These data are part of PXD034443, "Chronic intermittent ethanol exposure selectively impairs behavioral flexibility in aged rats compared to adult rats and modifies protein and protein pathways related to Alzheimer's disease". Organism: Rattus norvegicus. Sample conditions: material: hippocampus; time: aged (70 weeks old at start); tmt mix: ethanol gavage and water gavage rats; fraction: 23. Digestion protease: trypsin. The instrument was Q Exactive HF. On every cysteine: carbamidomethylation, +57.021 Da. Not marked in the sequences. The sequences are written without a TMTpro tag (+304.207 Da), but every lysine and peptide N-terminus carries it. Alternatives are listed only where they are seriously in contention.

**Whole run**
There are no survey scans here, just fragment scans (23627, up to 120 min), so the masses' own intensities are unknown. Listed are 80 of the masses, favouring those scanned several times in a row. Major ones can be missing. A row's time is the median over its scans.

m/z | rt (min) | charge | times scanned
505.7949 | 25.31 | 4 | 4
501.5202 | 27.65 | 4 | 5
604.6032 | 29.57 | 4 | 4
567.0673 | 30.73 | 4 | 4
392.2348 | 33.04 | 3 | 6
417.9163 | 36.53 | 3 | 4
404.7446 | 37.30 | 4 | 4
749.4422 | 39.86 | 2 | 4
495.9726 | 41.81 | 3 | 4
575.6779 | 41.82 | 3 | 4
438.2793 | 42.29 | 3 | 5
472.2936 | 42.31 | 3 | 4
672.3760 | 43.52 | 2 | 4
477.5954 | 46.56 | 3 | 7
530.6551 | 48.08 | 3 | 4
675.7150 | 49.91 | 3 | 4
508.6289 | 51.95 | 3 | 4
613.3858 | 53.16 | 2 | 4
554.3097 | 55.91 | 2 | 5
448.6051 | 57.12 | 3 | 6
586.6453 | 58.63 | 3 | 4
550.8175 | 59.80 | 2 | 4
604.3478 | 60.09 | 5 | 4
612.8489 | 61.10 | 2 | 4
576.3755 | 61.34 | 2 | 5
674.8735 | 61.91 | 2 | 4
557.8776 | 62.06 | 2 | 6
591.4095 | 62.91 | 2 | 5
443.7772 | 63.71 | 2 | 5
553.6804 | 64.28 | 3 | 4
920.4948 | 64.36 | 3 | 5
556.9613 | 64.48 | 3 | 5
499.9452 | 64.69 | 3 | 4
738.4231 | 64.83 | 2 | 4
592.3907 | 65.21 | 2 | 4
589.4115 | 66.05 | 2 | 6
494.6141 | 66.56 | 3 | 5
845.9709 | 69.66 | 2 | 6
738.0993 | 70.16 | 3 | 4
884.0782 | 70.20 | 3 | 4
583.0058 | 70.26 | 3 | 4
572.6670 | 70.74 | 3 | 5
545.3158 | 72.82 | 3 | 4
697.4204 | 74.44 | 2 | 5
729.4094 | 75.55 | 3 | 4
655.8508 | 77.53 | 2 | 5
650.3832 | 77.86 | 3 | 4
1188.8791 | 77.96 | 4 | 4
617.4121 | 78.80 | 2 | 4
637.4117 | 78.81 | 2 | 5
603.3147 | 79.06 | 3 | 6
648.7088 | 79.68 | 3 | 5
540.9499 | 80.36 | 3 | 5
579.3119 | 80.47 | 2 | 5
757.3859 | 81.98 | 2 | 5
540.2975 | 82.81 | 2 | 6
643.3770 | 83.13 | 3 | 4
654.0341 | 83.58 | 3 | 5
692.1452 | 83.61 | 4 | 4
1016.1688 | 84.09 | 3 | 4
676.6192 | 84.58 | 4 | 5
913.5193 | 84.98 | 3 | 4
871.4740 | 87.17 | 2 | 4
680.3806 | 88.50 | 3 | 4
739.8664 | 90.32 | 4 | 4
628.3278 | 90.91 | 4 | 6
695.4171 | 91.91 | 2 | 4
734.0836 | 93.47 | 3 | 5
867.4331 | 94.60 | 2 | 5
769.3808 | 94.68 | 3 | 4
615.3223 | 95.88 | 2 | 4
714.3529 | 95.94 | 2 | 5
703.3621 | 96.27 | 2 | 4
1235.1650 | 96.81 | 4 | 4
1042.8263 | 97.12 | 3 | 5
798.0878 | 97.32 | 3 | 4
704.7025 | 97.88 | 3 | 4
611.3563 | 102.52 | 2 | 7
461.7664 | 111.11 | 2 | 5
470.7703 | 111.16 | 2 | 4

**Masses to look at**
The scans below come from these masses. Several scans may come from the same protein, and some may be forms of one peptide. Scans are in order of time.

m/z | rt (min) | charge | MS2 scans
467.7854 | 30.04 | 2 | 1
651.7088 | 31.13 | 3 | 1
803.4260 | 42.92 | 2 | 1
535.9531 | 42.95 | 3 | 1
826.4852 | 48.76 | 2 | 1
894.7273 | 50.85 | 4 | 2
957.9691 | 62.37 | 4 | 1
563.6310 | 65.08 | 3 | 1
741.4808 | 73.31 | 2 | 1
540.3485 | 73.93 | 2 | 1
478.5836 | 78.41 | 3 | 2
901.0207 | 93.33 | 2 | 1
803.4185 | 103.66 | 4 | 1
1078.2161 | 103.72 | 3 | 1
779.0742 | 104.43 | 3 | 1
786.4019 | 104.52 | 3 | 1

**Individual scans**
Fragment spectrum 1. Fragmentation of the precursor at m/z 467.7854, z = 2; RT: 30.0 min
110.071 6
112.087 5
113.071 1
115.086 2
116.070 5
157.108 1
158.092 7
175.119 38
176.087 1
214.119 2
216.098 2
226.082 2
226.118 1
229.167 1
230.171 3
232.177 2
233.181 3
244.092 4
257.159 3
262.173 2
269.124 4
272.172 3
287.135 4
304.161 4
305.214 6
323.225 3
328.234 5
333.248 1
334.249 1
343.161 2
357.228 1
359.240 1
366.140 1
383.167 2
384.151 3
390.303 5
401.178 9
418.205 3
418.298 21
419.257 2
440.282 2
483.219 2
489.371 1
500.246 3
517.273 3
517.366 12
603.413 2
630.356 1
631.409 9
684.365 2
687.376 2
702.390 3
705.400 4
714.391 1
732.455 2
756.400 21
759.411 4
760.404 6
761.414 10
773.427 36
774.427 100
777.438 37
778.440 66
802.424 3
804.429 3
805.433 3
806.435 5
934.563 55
Assigned peaks: no ion series assigned
Putative peptide: unassigned

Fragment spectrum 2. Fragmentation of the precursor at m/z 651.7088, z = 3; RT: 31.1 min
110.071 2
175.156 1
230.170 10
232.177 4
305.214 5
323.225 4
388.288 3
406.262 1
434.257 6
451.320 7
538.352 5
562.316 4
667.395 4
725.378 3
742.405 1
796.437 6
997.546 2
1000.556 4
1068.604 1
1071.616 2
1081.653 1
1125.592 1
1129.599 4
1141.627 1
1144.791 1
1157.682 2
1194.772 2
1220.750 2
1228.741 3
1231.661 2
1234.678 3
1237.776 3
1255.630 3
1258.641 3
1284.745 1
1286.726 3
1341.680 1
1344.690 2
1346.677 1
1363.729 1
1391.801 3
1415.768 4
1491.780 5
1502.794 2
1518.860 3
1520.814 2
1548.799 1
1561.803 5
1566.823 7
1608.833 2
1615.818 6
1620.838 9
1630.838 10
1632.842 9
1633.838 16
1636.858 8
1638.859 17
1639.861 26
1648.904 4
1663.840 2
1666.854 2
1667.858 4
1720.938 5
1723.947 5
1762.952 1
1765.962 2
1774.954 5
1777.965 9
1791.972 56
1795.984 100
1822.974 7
Assigned peaks:
451.320,y1+ +K
538.352,y2+ +S
667.395,y3+ +E
796.437,y4+ +E
1228.741,y5+ +K
1391.801,y6+ +Y
434.257,b1+ +E
562.316,b2+ +Q
725.378,b3+ +Y
1157.682,b4+ +K
1286.726,b5+ +E
1415.768,b6+ +E
1502.794,b7+ +S
406.262,a1+
305.214,whole tag
Putative peptide: EQYKEESK
Estimated confidence: highly likely

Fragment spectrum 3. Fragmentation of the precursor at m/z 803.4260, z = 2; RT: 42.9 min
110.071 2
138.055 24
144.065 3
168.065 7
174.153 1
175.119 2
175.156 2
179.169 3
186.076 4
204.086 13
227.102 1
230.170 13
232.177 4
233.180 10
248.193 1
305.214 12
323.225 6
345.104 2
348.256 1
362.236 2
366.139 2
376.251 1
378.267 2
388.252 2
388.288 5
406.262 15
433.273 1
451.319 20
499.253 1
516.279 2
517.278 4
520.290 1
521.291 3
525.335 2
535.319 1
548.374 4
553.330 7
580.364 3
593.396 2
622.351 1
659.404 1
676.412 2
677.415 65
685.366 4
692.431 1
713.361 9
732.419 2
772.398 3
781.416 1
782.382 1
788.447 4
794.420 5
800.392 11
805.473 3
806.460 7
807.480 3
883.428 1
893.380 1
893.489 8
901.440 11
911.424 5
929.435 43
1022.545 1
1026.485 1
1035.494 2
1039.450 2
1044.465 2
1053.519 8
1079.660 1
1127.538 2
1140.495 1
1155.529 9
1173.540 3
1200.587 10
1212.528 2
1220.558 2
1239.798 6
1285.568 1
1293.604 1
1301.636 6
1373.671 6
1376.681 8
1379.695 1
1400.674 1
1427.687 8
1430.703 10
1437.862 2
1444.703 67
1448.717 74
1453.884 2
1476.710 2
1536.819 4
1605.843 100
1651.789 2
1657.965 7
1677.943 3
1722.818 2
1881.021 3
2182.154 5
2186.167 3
Assigned peaks:
451.319,y1+ +K
580.364,y2+ +E
677.415,y3+ +P
806.460,y4+ +E
893.489,y5+ +S
1053.519,y6+ +C
1200.587,y7+ +F
406.262,b1+ +T
553.330,b2+ +F
713.361,b3+ +C
800.392,b4+ +S
929.435,b5+ +E
1026.485,b6+ +P
1155.529,b7+ +E
659.404,y3-H2O+
788.447,y4-H2O+
535.319,b2-H2O+
782.382,b4-H2O+
911.424,b5-H2O+
378.267,a1+
525.335,a2+
685.366,a3+
772.398,a4+
901.440,a5+
1127.538,a7+
794.420,precursor-H2O++
1605.843,precursor+
305.214,whole tag
Putative peptide: TFCSEPEK
Estimated confidence: almost certain

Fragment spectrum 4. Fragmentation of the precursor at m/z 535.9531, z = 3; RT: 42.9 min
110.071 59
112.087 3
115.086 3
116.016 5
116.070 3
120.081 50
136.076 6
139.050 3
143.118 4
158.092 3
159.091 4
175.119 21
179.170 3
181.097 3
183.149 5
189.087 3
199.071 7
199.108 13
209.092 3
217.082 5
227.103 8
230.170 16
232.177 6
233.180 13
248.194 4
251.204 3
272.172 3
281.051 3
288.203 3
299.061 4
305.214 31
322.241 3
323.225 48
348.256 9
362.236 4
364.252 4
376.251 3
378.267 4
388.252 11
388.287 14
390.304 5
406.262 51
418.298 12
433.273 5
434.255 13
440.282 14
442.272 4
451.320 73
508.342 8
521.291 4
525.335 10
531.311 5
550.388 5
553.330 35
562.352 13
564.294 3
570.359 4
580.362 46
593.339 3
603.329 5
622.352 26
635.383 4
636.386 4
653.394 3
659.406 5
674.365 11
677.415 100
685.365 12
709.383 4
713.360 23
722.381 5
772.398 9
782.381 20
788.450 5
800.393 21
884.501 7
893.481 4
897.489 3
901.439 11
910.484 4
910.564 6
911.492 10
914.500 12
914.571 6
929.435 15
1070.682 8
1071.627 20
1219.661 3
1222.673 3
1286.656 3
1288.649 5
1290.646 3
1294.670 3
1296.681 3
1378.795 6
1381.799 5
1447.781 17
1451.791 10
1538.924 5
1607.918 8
Same neutral mass as scan 3, in a different charge state and at about the same time. Recurring here: scan 3's b1+, b2+, b3+, b4+, b5+, y1+, y2+ and y3+.
Assigned peaks:
451.320,y1+ +K
580.362,y2+ +E
677.415,y3+ +P
406.262,b1+ +T
553.330,b2+ +F
713.360,b3+ +C
800.393,b4+ +S
929.435,b5+ +E
562.352,y2-H2O+
659.406,y3-H2O+
788.450,y4-H2O+
782.381,b4-H2O+
378.267,a1+
525.335,a2+
685.365,a3+
772.398,a4+
901.439,a5+
189.087,internal SE-CO
199.071,internal SE-H2O
199.108,internal EP-CO
209.092,internal EP-H2O
217.082,internal SE
227.103,internal EP
120.081,imm F
305.214,whole tag
Putative peptide: TFCSEPEK
Estimated confidence: almost certain

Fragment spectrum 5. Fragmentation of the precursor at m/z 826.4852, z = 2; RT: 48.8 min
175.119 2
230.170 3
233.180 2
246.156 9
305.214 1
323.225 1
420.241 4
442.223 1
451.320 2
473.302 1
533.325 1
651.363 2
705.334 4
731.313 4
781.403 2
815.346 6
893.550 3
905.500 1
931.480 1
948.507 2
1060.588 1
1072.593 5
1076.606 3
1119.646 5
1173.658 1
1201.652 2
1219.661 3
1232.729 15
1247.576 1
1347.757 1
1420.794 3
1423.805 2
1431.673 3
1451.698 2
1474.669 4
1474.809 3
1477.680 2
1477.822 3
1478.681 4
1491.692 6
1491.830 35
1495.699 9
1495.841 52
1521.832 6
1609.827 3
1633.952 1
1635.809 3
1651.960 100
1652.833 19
Assigned peaks:
451.320,y1+ +K
1119.646,y7+
1232.729,y8+ +L
420.241,b1+ +D
533.325,b2+ +L
781.403,b4+ +PE(na)
1201.652,b8+
1173.658,a8+
1651.960,precursor+
305.214,whole tag
Putative peptide: DLPEHAVLK, carrying a sodium ion in place of a proton (+21.982 Da) at an undetermined site
Estimated confidence: less likely

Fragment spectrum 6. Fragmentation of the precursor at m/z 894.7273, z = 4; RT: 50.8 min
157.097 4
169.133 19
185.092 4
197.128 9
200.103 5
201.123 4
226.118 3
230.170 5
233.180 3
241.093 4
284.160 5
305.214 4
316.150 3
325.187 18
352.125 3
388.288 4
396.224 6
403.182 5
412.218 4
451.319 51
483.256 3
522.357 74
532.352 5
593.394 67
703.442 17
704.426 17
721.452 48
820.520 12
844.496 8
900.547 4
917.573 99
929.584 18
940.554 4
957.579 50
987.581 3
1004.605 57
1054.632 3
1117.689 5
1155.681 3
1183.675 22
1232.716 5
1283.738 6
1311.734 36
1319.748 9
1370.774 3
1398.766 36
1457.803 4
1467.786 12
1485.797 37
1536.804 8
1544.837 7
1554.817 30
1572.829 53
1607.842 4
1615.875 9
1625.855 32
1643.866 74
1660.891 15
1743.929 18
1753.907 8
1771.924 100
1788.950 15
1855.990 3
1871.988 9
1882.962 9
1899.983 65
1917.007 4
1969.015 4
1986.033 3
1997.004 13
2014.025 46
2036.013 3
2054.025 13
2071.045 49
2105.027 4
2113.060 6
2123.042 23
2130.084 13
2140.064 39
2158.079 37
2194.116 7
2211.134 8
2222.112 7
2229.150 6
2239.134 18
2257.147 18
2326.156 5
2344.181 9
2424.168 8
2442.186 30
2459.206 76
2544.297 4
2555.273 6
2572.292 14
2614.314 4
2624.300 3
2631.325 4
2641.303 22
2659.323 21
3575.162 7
Assigned peaks:
451.319,y1+ +K
522.357,y2+ +A
593.394,y3+ +A
721.452,y4+ +Q
820.520,y5+ +V
917.573,y6+ +P
1004.605,y7+ +S
1117.689,y8+ +I
1232.716,y9+ +D
1319.748,y10+ +S
532.352,b2+ +AR
844.496,b5+ +PSQ
957.579,b6+ +L
1054.632,b7+ +P
1183.675,b8+ +E
1311.734,b9+ +Q
1398.766,b10+ +S
1485.797,b11+ +S
1572.829,b12+ +S
1643.866,b13+ +A
1771.924,b14+ +Q
1899.983,b15+ +Q
2014.025,b16+ +N
2071.045,b17+ +G
2158.079,b18+ +S
2257.147,b19+ +V
2344.181,b20+ +S
2459.206,b21+ +D
2572.292,b22+ +I
2659.323,b23+ +S
703.442,y4-H2O+
704.426,y4-NH3+
900.547,y6-NH3+
987.581,y7-NH3+
940.554,b6-NH3+
1467.786,b11-H2O+
1554.817,b12-H2O+
1625.855,b13-H2O+
1753.907,b14-H2O+
1882.962,b15-NH3+
1997.004,b16-NH3+
2054.025,b17-NH3+
2140.064,b18-H2O+
2239.134,b19-H2O+
2326.156,b20-H2O+
2442.186,b21-NH3+
2555.273,b22-NH3+
2641.303,b23-H2O+
929.584,a6+
1155.681,a8+
1283.738,a9+
1370.774,a10+
1457.803,a11+
1544.837,a12+
1615.875,a13+
1743.929,a14+
1871.988,a15+
1986.033,a16+
2130.084,a18+
2229.150,a19+
2544.297,a22+
2631.325,a23+
157.097,internal PS-CO
169.133,internal PV-CO
185.092,internal PS
197.128,internal PV
200.103,internal AQ
201.123,internal IS
284.160,internal SPV
316.150,internal SDI
325.187,internal PVQ
396.224,internal PVQA
403.182,internal SDIS
412.218,internal SPVQ
305.214,whole tag
Putative peptide: ARPSQLPEQSSSAQQNGSVSDISPVQAAK
Estimated confidence: almost certain

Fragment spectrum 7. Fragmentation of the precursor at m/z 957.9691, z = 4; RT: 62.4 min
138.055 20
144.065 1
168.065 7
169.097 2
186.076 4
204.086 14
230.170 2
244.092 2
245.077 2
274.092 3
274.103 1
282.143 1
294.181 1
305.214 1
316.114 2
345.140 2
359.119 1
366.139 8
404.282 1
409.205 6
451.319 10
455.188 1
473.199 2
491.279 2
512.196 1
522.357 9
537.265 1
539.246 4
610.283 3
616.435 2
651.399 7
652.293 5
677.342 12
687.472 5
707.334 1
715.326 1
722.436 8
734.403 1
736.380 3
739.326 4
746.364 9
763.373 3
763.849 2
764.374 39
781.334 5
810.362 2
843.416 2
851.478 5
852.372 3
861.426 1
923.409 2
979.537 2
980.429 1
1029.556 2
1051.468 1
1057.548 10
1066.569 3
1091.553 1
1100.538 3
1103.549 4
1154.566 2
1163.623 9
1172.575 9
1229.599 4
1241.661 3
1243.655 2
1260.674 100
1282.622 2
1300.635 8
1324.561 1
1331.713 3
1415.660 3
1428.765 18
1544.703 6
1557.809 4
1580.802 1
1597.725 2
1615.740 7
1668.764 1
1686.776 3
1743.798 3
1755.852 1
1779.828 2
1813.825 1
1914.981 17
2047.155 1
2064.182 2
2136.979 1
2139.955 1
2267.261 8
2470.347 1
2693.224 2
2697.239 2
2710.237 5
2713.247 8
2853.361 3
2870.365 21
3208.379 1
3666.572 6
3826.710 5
Assigned peaks: no ion series assigned
Putative peptide: unassigned

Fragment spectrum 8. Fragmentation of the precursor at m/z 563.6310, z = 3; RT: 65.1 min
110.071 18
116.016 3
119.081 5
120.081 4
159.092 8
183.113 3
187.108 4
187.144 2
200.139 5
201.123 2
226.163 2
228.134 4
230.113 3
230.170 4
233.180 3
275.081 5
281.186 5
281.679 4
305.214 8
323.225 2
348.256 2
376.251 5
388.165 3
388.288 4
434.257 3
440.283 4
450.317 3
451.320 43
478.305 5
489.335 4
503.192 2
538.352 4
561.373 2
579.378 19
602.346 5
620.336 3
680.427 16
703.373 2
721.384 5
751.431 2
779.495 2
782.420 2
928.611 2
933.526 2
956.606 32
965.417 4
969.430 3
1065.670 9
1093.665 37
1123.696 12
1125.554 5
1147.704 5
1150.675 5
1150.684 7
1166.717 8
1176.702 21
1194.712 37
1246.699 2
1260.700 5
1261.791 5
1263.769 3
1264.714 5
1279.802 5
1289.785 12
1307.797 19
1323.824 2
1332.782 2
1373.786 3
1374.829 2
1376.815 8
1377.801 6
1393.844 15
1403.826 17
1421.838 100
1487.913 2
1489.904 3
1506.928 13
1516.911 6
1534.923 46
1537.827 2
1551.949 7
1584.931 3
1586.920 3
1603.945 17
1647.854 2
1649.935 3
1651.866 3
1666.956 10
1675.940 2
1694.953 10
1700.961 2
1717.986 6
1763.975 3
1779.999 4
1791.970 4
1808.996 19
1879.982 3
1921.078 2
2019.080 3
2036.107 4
Assigned peaks:
451.320,y1+ +K
226.163,y1++
538.352,y2+ +S
782.420,y4+ +DE
434.257,b1+ +E
620.336,b2+ +W
721.384,b3+ +T
703.373,b3-H2O+
159.092,imm W
305.214,whole tag
Putative peptide: EWTWDESK
Estimated confidence: highly likely

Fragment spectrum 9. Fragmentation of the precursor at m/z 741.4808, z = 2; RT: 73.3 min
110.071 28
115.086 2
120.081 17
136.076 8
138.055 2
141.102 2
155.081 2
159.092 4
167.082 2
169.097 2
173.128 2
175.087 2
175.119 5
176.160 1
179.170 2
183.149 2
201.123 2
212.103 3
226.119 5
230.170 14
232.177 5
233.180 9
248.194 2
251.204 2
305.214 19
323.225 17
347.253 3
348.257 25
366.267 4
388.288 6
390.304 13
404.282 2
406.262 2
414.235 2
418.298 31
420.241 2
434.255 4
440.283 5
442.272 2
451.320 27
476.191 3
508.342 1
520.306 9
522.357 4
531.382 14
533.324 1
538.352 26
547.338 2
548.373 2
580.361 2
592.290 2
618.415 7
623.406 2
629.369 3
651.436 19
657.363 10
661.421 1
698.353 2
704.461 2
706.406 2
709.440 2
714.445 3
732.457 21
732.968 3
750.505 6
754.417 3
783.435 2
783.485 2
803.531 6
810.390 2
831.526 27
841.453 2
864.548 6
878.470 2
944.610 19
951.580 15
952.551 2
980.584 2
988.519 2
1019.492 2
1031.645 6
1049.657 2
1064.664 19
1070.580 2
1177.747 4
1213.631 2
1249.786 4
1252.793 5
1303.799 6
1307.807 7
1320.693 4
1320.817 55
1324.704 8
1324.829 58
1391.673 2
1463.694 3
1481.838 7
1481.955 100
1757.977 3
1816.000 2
Assigned peaks:
451.320,y1+ +K
538.352,y2+ +S
651.436,y3+ +I
750.505,y4+ +V
864.548,y5+ +N
951.580,y6+ +S
1064.664,y7+ +L
418.298,b1+ +I
531.382,b2+ +L
618.415,b3+ +S
732.457,b4+ +N
831.526,b5+ +V
944.610,b6+ +I
1031.645,b7+ +S
714.445,b4-H2O+
390.304,a1+
704.461,a4+
803.531,a5+
732.968,precursor-NH3++
1481.955,precursor+
414.235,internal LSNV
305.214,whole tag
Putative peptide: ILSNVISK
Estimated confidence: almost certain

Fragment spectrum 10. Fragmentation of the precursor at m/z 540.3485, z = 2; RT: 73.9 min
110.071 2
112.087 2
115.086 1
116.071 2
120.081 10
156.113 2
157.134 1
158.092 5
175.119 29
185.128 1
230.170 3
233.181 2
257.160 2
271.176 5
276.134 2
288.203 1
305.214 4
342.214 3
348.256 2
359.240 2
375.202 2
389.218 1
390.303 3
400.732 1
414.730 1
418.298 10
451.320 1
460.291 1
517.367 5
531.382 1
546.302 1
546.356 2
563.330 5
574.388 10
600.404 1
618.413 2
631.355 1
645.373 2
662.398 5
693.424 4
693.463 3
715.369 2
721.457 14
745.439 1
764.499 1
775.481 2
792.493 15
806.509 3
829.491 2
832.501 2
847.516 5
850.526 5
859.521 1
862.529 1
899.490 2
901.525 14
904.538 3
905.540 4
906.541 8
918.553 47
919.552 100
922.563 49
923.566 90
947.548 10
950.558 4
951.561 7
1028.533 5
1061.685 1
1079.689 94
Assigned peaks:
175.119,y1+ +R
288.203,y2+ +L
359.240,y3+ +A
563.330,y5+ +GF
662.398,y6+ +V
418.298,b1+ +L
517.367,b2+ +V
574.388,b3+ +G
721.457,b4+ +F
792.493,b5+ +A
158.092,y1-NH3+
271.176,y2-NH3+
342.214,y3-NH3+
546.302,y5-NH3+
645.373,y6-NH3+
390.303,a1+
693.463,a4+
764.499,a5+
1079.689,precursor+
112.087,imm R-NH3
120.081,imm F
305.214,whole tag
Putative peptide: LVGFALR
Estimated confidence: almost certain

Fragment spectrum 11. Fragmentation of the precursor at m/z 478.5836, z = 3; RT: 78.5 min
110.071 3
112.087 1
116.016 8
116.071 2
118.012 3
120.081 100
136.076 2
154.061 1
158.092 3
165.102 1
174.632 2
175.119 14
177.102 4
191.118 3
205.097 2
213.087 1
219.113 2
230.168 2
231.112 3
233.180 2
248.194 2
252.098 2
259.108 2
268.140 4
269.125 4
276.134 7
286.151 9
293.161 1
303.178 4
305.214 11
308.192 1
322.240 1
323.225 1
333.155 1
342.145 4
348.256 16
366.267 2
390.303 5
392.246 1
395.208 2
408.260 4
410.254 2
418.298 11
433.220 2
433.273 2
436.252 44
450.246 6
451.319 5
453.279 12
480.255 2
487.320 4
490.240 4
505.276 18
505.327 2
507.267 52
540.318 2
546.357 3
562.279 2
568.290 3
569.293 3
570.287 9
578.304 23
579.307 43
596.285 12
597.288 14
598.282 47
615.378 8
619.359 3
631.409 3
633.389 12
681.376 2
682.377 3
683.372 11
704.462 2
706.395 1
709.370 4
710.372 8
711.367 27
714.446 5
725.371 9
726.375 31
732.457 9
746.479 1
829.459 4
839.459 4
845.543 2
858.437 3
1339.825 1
Assigned peaks:
175.119,y1+ +R
303.178,y2+ +Q
450.246,y3+ +F
507.267,y4+ +G
578.304,y5+ +A
725.371,y6+ +F
436.252,b1+ +M
596.285,b2+ +C
709.370,b3+ +L
158.092,y1-NH3+
286.151,y2-NH3+
433.220,y3-NH3+
490.240,y4-NH3+
408.260,a1+
568.290,a2+
681.376,a3+
177.102,internal GF-CO
191.118,internal FA-CO
205.097,internal GF
219.113,internal FA
276.134,internal FQ
333.155,internal GFQ
112.087,imm R-NH3
120.081,imm F
305.214,whole tag
Putative peptide: MCLFAGFQR
Estimated confidence: almost certain

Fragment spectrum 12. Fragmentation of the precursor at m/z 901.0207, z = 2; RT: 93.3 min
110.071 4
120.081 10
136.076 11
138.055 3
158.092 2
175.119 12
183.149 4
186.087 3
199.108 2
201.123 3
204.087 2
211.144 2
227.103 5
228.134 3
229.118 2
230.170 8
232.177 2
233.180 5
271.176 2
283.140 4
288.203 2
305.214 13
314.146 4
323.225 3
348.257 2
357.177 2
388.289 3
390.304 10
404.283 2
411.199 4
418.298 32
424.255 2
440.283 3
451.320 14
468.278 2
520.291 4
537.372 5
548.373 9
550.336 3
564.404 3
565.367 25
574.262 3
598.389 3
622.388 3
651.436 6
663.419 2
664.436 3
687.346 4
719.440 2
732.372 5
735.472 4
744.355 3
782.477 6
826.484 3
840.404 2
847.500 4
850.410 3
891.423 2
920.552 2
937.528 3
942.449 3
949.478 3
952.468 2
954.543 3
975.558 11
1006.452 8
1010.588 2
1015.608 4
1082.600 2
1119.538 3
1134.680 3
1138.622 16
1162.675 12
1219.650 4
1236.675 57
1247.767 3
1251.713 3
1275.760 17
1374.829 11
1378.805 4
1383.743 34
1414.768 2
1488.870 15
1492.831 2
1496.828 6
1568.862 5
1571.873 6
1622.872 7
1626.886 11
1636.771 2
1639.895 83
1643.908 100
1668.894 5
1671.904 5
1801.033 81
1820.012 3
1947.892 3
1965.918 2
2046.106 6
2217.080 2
Assigned peaks:
175.119,y1+ +R
288.203,y2+ +L
550.336,y4+ +YV
663.419,y5+ +L
826.484,y6+ +Y
954.543,y7+ +Q
1082.600,y8+ +Q
1236.675,y10+ +PG
1383.743,y11+ +F
418.298,b1+ +L
565.367,b2+ +F
719.440,b4+ +PG
847.500,b5+ +Q
975.558,b6+ +Q
1138.622,b7+ +Y
1251.713,b8+ +L
1414.768,b9+ +Y
158.092,y1-NH3+
271.176,y2-NH3+
1219.650,y10-NH3+
390.304,a1+
537.372,a2+
1801.033,precursor+
283.140,internal PGQ
314.146,internal GQQ
411.199,internal PGQQ
574.262,internal PGQQY
687.346,internal PGQQYL
120.081,imm F
136.076,imm Y
305.214,whole tag
Putative peptide: LFPGQQYLYVLR
Estimated confidence: almost certain

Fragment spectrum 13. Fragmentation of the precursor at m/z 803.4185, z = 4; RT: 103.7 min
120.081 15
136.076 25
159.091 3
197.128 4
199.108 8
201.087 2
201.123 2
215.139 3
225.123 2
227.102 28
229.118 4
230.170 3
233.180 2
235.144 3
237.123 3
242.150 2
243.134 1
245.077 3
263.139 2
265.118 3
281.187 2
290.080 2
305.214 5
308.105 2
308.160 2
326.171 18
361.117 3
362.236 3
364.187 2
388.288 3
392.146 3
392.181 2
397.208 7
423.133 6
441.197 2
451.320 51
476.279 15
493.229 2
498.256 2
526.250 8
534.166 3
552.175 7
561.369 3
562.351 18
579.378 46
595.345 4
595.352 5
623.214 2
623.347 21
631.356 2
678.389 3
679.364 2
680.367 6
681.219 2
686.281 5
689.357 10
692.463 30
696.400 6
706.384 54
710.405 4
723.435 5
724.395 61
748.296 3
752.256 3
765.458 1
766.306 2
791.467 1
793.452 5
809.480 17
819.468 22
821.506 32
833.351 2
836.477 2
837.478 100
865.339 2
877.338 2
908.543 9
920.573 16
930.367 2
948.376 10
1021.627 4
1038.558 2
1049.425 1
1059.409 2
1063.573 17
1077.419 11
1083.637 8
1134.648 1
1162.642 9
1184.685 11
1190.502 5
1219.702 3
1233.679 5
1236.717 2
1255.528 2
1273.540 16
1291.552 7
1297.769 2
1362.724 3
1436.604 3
Assigned peaks:
451.320,y1+ +K
579.378,y2+ +Q
692.463,y3+ +L
821.506,y4+ +E
920.573,y5+ +V
1083.637,y6+ +Y
1184.685,y7+ +T
1297.769,y8+ +I
362.236,b1+ +G
476.279,b2+ +N
623.347,b3+ +F
724.395,b4+ +T
837.478,b5+ +L
1063.573,b7+ +PE
1162.642,b8+ +V
1233.679,b9+ +A
1362.724,b10+ +E
561.369,y2-H2O+
562.351,y2-NH3+
706.384,b4-H2O+
819.468,b5-H2O+
595.352,a3+
696.400,a4+
809.480,a5+
1134.648,a8+
197.128,internal TL-H2O
199.108,internal PE-CO
201.087,internal AE
201.123,internal EV-CO
215.139,internal TL
225.123,internal EI-H2O
227.102,internal PE
229.118,internal EV
235.144,internal YV-CO
237.123,internal TY-CO
242.150,internal LQ
243.134,internal EI
245.077,internal DE
263.139,internal YV
265.118,internal TY
290.080,internal EC
308.105,internal CF
308.160,internal PEV-H2O
326.171,internal PEV
361.117,internal AEC
364.187,internal TYV
392.146,internal FDE
392.181,internal YVE
397.208,internal PEVA
423.133,internal CFD
493.229,internal TYVE
526.250,internal PEVAE
552.175,internal ECFD
686.281,internal PEVAEC
120.081,imm F
136.076,imm Y
305.214,whole tag
Putative peptide: GNFTLPEVAECFDEITYVELQK
Estimated confidence: almost certain

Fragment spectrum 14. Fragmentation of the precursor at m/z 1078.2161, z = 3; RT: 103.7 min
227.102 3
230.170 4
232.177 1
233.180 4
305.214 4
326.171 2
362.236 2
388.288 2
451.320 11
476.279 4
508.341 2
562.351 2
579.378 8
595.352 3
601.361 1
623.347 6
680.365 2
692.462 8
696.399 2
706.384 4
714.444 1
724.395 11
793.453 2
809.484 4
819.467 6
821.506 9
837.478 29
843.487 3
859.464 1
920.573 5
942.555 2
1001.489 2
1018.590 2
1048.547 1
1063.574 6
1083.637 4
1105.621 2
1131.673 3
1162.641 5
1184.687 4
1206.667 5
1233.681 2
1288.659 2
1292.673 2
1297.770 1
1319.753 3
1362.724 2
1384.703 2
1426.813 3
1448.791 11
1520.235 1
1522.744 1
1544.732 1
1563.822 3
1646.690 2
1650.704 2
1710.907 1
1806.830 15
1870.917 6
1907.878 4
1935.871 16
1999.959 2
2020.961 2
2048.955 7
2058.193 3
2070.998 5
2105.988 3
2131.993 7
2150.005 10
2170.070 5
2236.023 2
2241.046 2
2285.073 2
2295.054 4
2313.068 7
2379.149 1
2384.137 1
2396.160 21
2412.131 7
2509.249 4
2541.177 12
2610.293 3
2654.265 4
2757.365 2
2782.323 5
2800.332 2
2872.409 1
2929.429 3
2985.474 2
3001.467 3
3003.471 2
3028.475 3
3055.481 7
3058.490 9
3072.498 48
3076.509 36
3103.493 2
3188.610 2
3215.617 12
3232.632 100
Against scan 13, this peptide measures about 21.98 Da heavier. Shared peaks include that scan's y1+, y2+, y3+, y4+, y5+, y6+, y7+ and y8+.
Assigned peaks:
451.320,y1+ +K
579.378,y2+ +Q
692.462,y3+ +L
821.506,y4+ +E
920.573,y5+ +V
1083.637,y6+ +Y
1184.687,y7+ +T
1297.770,y8+ +I
1426.813,y9+ +E
1563.822,y10+ +D(na)
1870.917,y12+ +CF
1999.959,y13+ +E
2070.998,y14+ +A
2170.070,y15+ +V
2396.160,y17+ +PE
2509.249,y18+ +L
2610.293,y19+ +T
2757.365,y20+ +F
362.236,b1+ +G
476.279,b2+ +N
623.347,b3+ +F
724.395,b4+ +T
837.478,b5+ +L
1063.574,b7+ +PE
1162.641,b8+ +V
1233.681,b9+ +A
1362.724,b10+ +E
1522.744,b11+ +C
1806.830,b13+ +FD(na)
1935.871,b14+ +E
2048.955,b15+ +I
2150.005,b16+ +T
2313.068,b17+ +Y
2412.131,b18+ +V
2541.177,b19+ +E
2654.265,b20+ +L
2782.323,b21+ +Q
562.351,y2-NH3+
2379.149,y17-NH3+
706.384,b4-H2O+
819.467,b5-H2O+
2131.993,b16-H2O+
2295.054,b17-H2O+
595.352,a3+
696.399,a4+
809.484,a5+
1907.878,a14+
2020.961,a15+
2285.073,a17+
2384.137,a18+
3232.632,precursor+
227.102,internal PE
326.171,internal PEV
305.214,whole tag
Putative peptide: GNFTLPEVAECFDEITYVELQK and a sodium ion in place of a proton (+21.982 Da), position not fixed by the fragments
Estimated confidence: highly likely

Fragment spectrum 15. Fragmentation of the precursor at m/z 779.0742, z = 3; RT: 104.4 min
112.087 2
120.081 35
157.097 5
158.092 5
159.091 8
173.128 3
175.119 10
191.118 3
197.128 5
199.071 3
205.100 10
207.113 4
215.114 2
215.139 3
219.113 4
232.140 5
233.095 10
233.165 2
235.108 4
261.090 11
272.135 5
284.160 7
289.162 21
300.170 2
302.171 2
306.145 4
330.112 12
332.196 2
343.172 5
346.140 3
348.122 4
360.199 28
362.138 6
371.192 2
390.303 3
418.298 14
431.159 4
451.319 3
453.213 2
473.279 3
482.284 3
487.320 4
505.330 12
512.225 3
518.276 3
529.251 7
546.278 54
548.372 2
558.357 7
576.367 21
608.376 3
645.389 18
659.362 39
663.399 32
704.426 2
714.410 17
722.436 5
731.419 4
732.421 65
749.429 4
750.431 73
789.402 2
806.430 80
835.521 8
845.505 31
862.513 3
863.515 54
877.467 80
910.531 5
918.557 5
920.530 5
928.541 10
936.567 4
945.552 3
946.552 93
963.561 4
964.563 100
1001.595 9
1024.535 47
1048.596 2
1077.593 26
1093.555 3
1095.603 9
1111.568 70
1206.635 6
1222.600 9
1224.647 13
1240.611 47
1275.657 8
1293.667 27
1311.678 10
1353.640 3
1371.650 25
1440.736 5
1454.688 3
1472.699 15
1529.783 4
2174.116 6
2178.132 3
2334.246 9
Assigned peaks:
175.119,y1+ +R
232.140,y2+ +G
289.162,y3+ +G
360.199,y4+ +A
546.278,y5+ +W
659.362,y6+ +L
806.430,y7+ +F
877.467,y8+ +A
1024.535,y9+ +F
1111.568,y10+ +S
1240.611,y11+ +E
1371.650,y12+ +M
1472.699,y13+ +T
418.298,b1+ +L
505.330,b2+ +S
576.367,b3+ +A
663.399,b4+ +S
750.431,b5+ +S
863.515,b6+ +L
964.563,b7+ +T
1095.603,b8+ +M
1224.647,b9+ +E
1311.678,b10+ +S
1529.783,b12+ +FA
158.092,y1-NH3+
215.114,y2-NH3+
272.135,y3-NH3+
343.172,y4-NH3+
529.251,y5-NH3+
789.402,y7-NH3+
1093.555,y10-H2O+
1222.600,y11-H2O+
1353.640,y12-H2O+
1454.688,y13-H2O+
487.320,b2-H2O+
558.357,b3-H2O+
645.389,b4-H2O+
732.421,b5-H2O+
845.505,b6-H2O+
946.552,b7-H2O+
1077.593,b8-H2O+
1206.635,b9-H2O+
1293.667,b10-H2O+
1440.736,b11-H2O+
390.303,a1+
548.372,a3+
722.436,a5+
835.521,a6+
936.567,a7+
191.118,internal FA-CO
197.128,internal LT-H2O
205.100,internal TM-CO
207.113,internal SF-CO
215.139,internal LT
219.113,internal FA
233.095,internal TM
235.108,internal SF
261.090,internal ME
284.160,internal SLT-H2O
300.170,internal LW
302.171,internal SLT
306.145,internal SFA
330.112,internal MES-H2O
332.196,internal AFL
348.122,internal MES
362.138,internal TME
453.213,internal SFAF
518.276,internal AFLW
112.087,imm R-NH3
120.081,imm F
159.091,imm W
Putative peptide: LSASSLTMESFAFLWAGGR
Estimated confidence: almost certain

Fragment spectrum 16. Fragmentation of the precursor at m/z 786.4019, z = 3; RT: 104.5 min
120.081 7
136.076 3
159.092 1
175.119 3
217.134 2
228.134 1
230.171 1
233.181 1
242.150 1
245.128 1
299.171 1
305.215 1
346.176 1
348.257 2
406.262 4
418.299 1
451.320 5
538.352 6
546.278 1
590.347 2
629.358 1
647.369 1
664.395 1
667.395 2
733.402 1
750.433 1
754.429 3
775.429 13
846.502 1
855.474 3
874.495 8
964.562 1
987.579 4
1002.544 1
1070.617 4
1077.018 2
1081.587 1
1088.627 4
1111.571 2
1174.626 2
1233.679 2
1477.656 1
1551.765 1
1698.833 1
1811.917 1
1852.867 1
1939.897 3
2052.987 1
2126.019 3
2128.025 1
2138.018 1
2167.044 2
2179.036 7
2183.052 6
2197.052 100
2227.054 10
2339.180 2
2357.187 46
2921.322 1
Assigned peaks:
175.119,y1+ +R
546.278,y5+
1111.571,y10+
1852.867,y17+
1939.897,y18+ +S
418.299,b1+ +L
750.433,b5+
964.562,b7+ +LT
1551.765,b12+
1698.833,b13+ +F
1811.917,b14+ +L
1477.656,y13-NH3+
2357.187,precursor+
120.081,imm F
159.092,imm W
305.215,whole tag
Putative peptide: LSASSLTMESFAFLWAGGR + a sodium ion in place of a proton (+21.982 Da) (site open)
Estimated confidence: about even

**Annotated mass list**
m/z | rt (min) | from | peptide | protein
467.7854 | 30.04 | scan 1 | not assigned | -
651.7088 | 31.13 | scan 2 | EQYKEESK | Hnrnpu
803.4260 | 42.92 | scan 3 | TFCSEPEK | Cp
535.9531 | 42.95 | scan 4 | TFCSEPEK | Cp
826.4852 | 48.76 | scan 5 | DLPEHAVLK with a sodium ion in place of a proton (+21.982 Da) (unlocalised) (only a guess) | Hnrnpu, if the peptide is right
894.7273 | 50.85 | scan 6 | ARPSQLPEQSSSAQQNGSVSDISPVQAAK | Kif2a
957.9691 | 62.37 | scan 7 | not assigned | -
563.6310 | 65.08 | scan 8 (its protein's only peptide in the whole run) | EWTWDESK | Nos1ap (rests on one peptide)
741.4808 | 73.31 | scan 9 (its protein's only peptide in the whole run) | ILSNVISK | a variant or close relative of Dennd4c (rests on one peptide)
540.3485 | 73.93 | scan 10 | LVGFALR | Clcn3
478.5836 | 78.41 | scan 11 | MCLFAGFQR | Hnrnpu
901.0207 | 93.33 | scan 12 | LFPGQQYLYVLR | Cp
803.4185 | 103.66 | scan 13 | GNFTLPEVAECFDEITYVELQK | Hnrnpu
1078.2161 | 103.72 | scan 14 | GNFTLPEVAECFDEITYVELQK with a sodium ion in place of a proton (+21.982 Da) (unlocalised) | Hnrnpu
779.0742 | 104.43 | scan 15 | LSASSLTMESFAFLWAGGR | Hnrnpu
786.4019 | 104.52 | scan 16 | LSASSLTMESFAFLWAGGR with a sodium ion in place of a proton (+21.982 Da); the site is not settled (only a guess) | Hnrnpu, if the peptide is right

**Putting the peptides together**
- Scans 2, 11, 13, 14 and 15: 4 peptides of Heterogeneous nuclear ribonucleoprotein U (Hnrnpu, Q6IMY8). These scans cover residues 280-298, 567-575, 612-633 and 641-648 of its 798 residues. Scans 5 and 16 may belong here too.
- Scans 3, 4 and 12: 2 peptides of Ceruloplasmin (Cp, P13635). These scans cover residues 149-160 and 237-244 of its 1059 residues.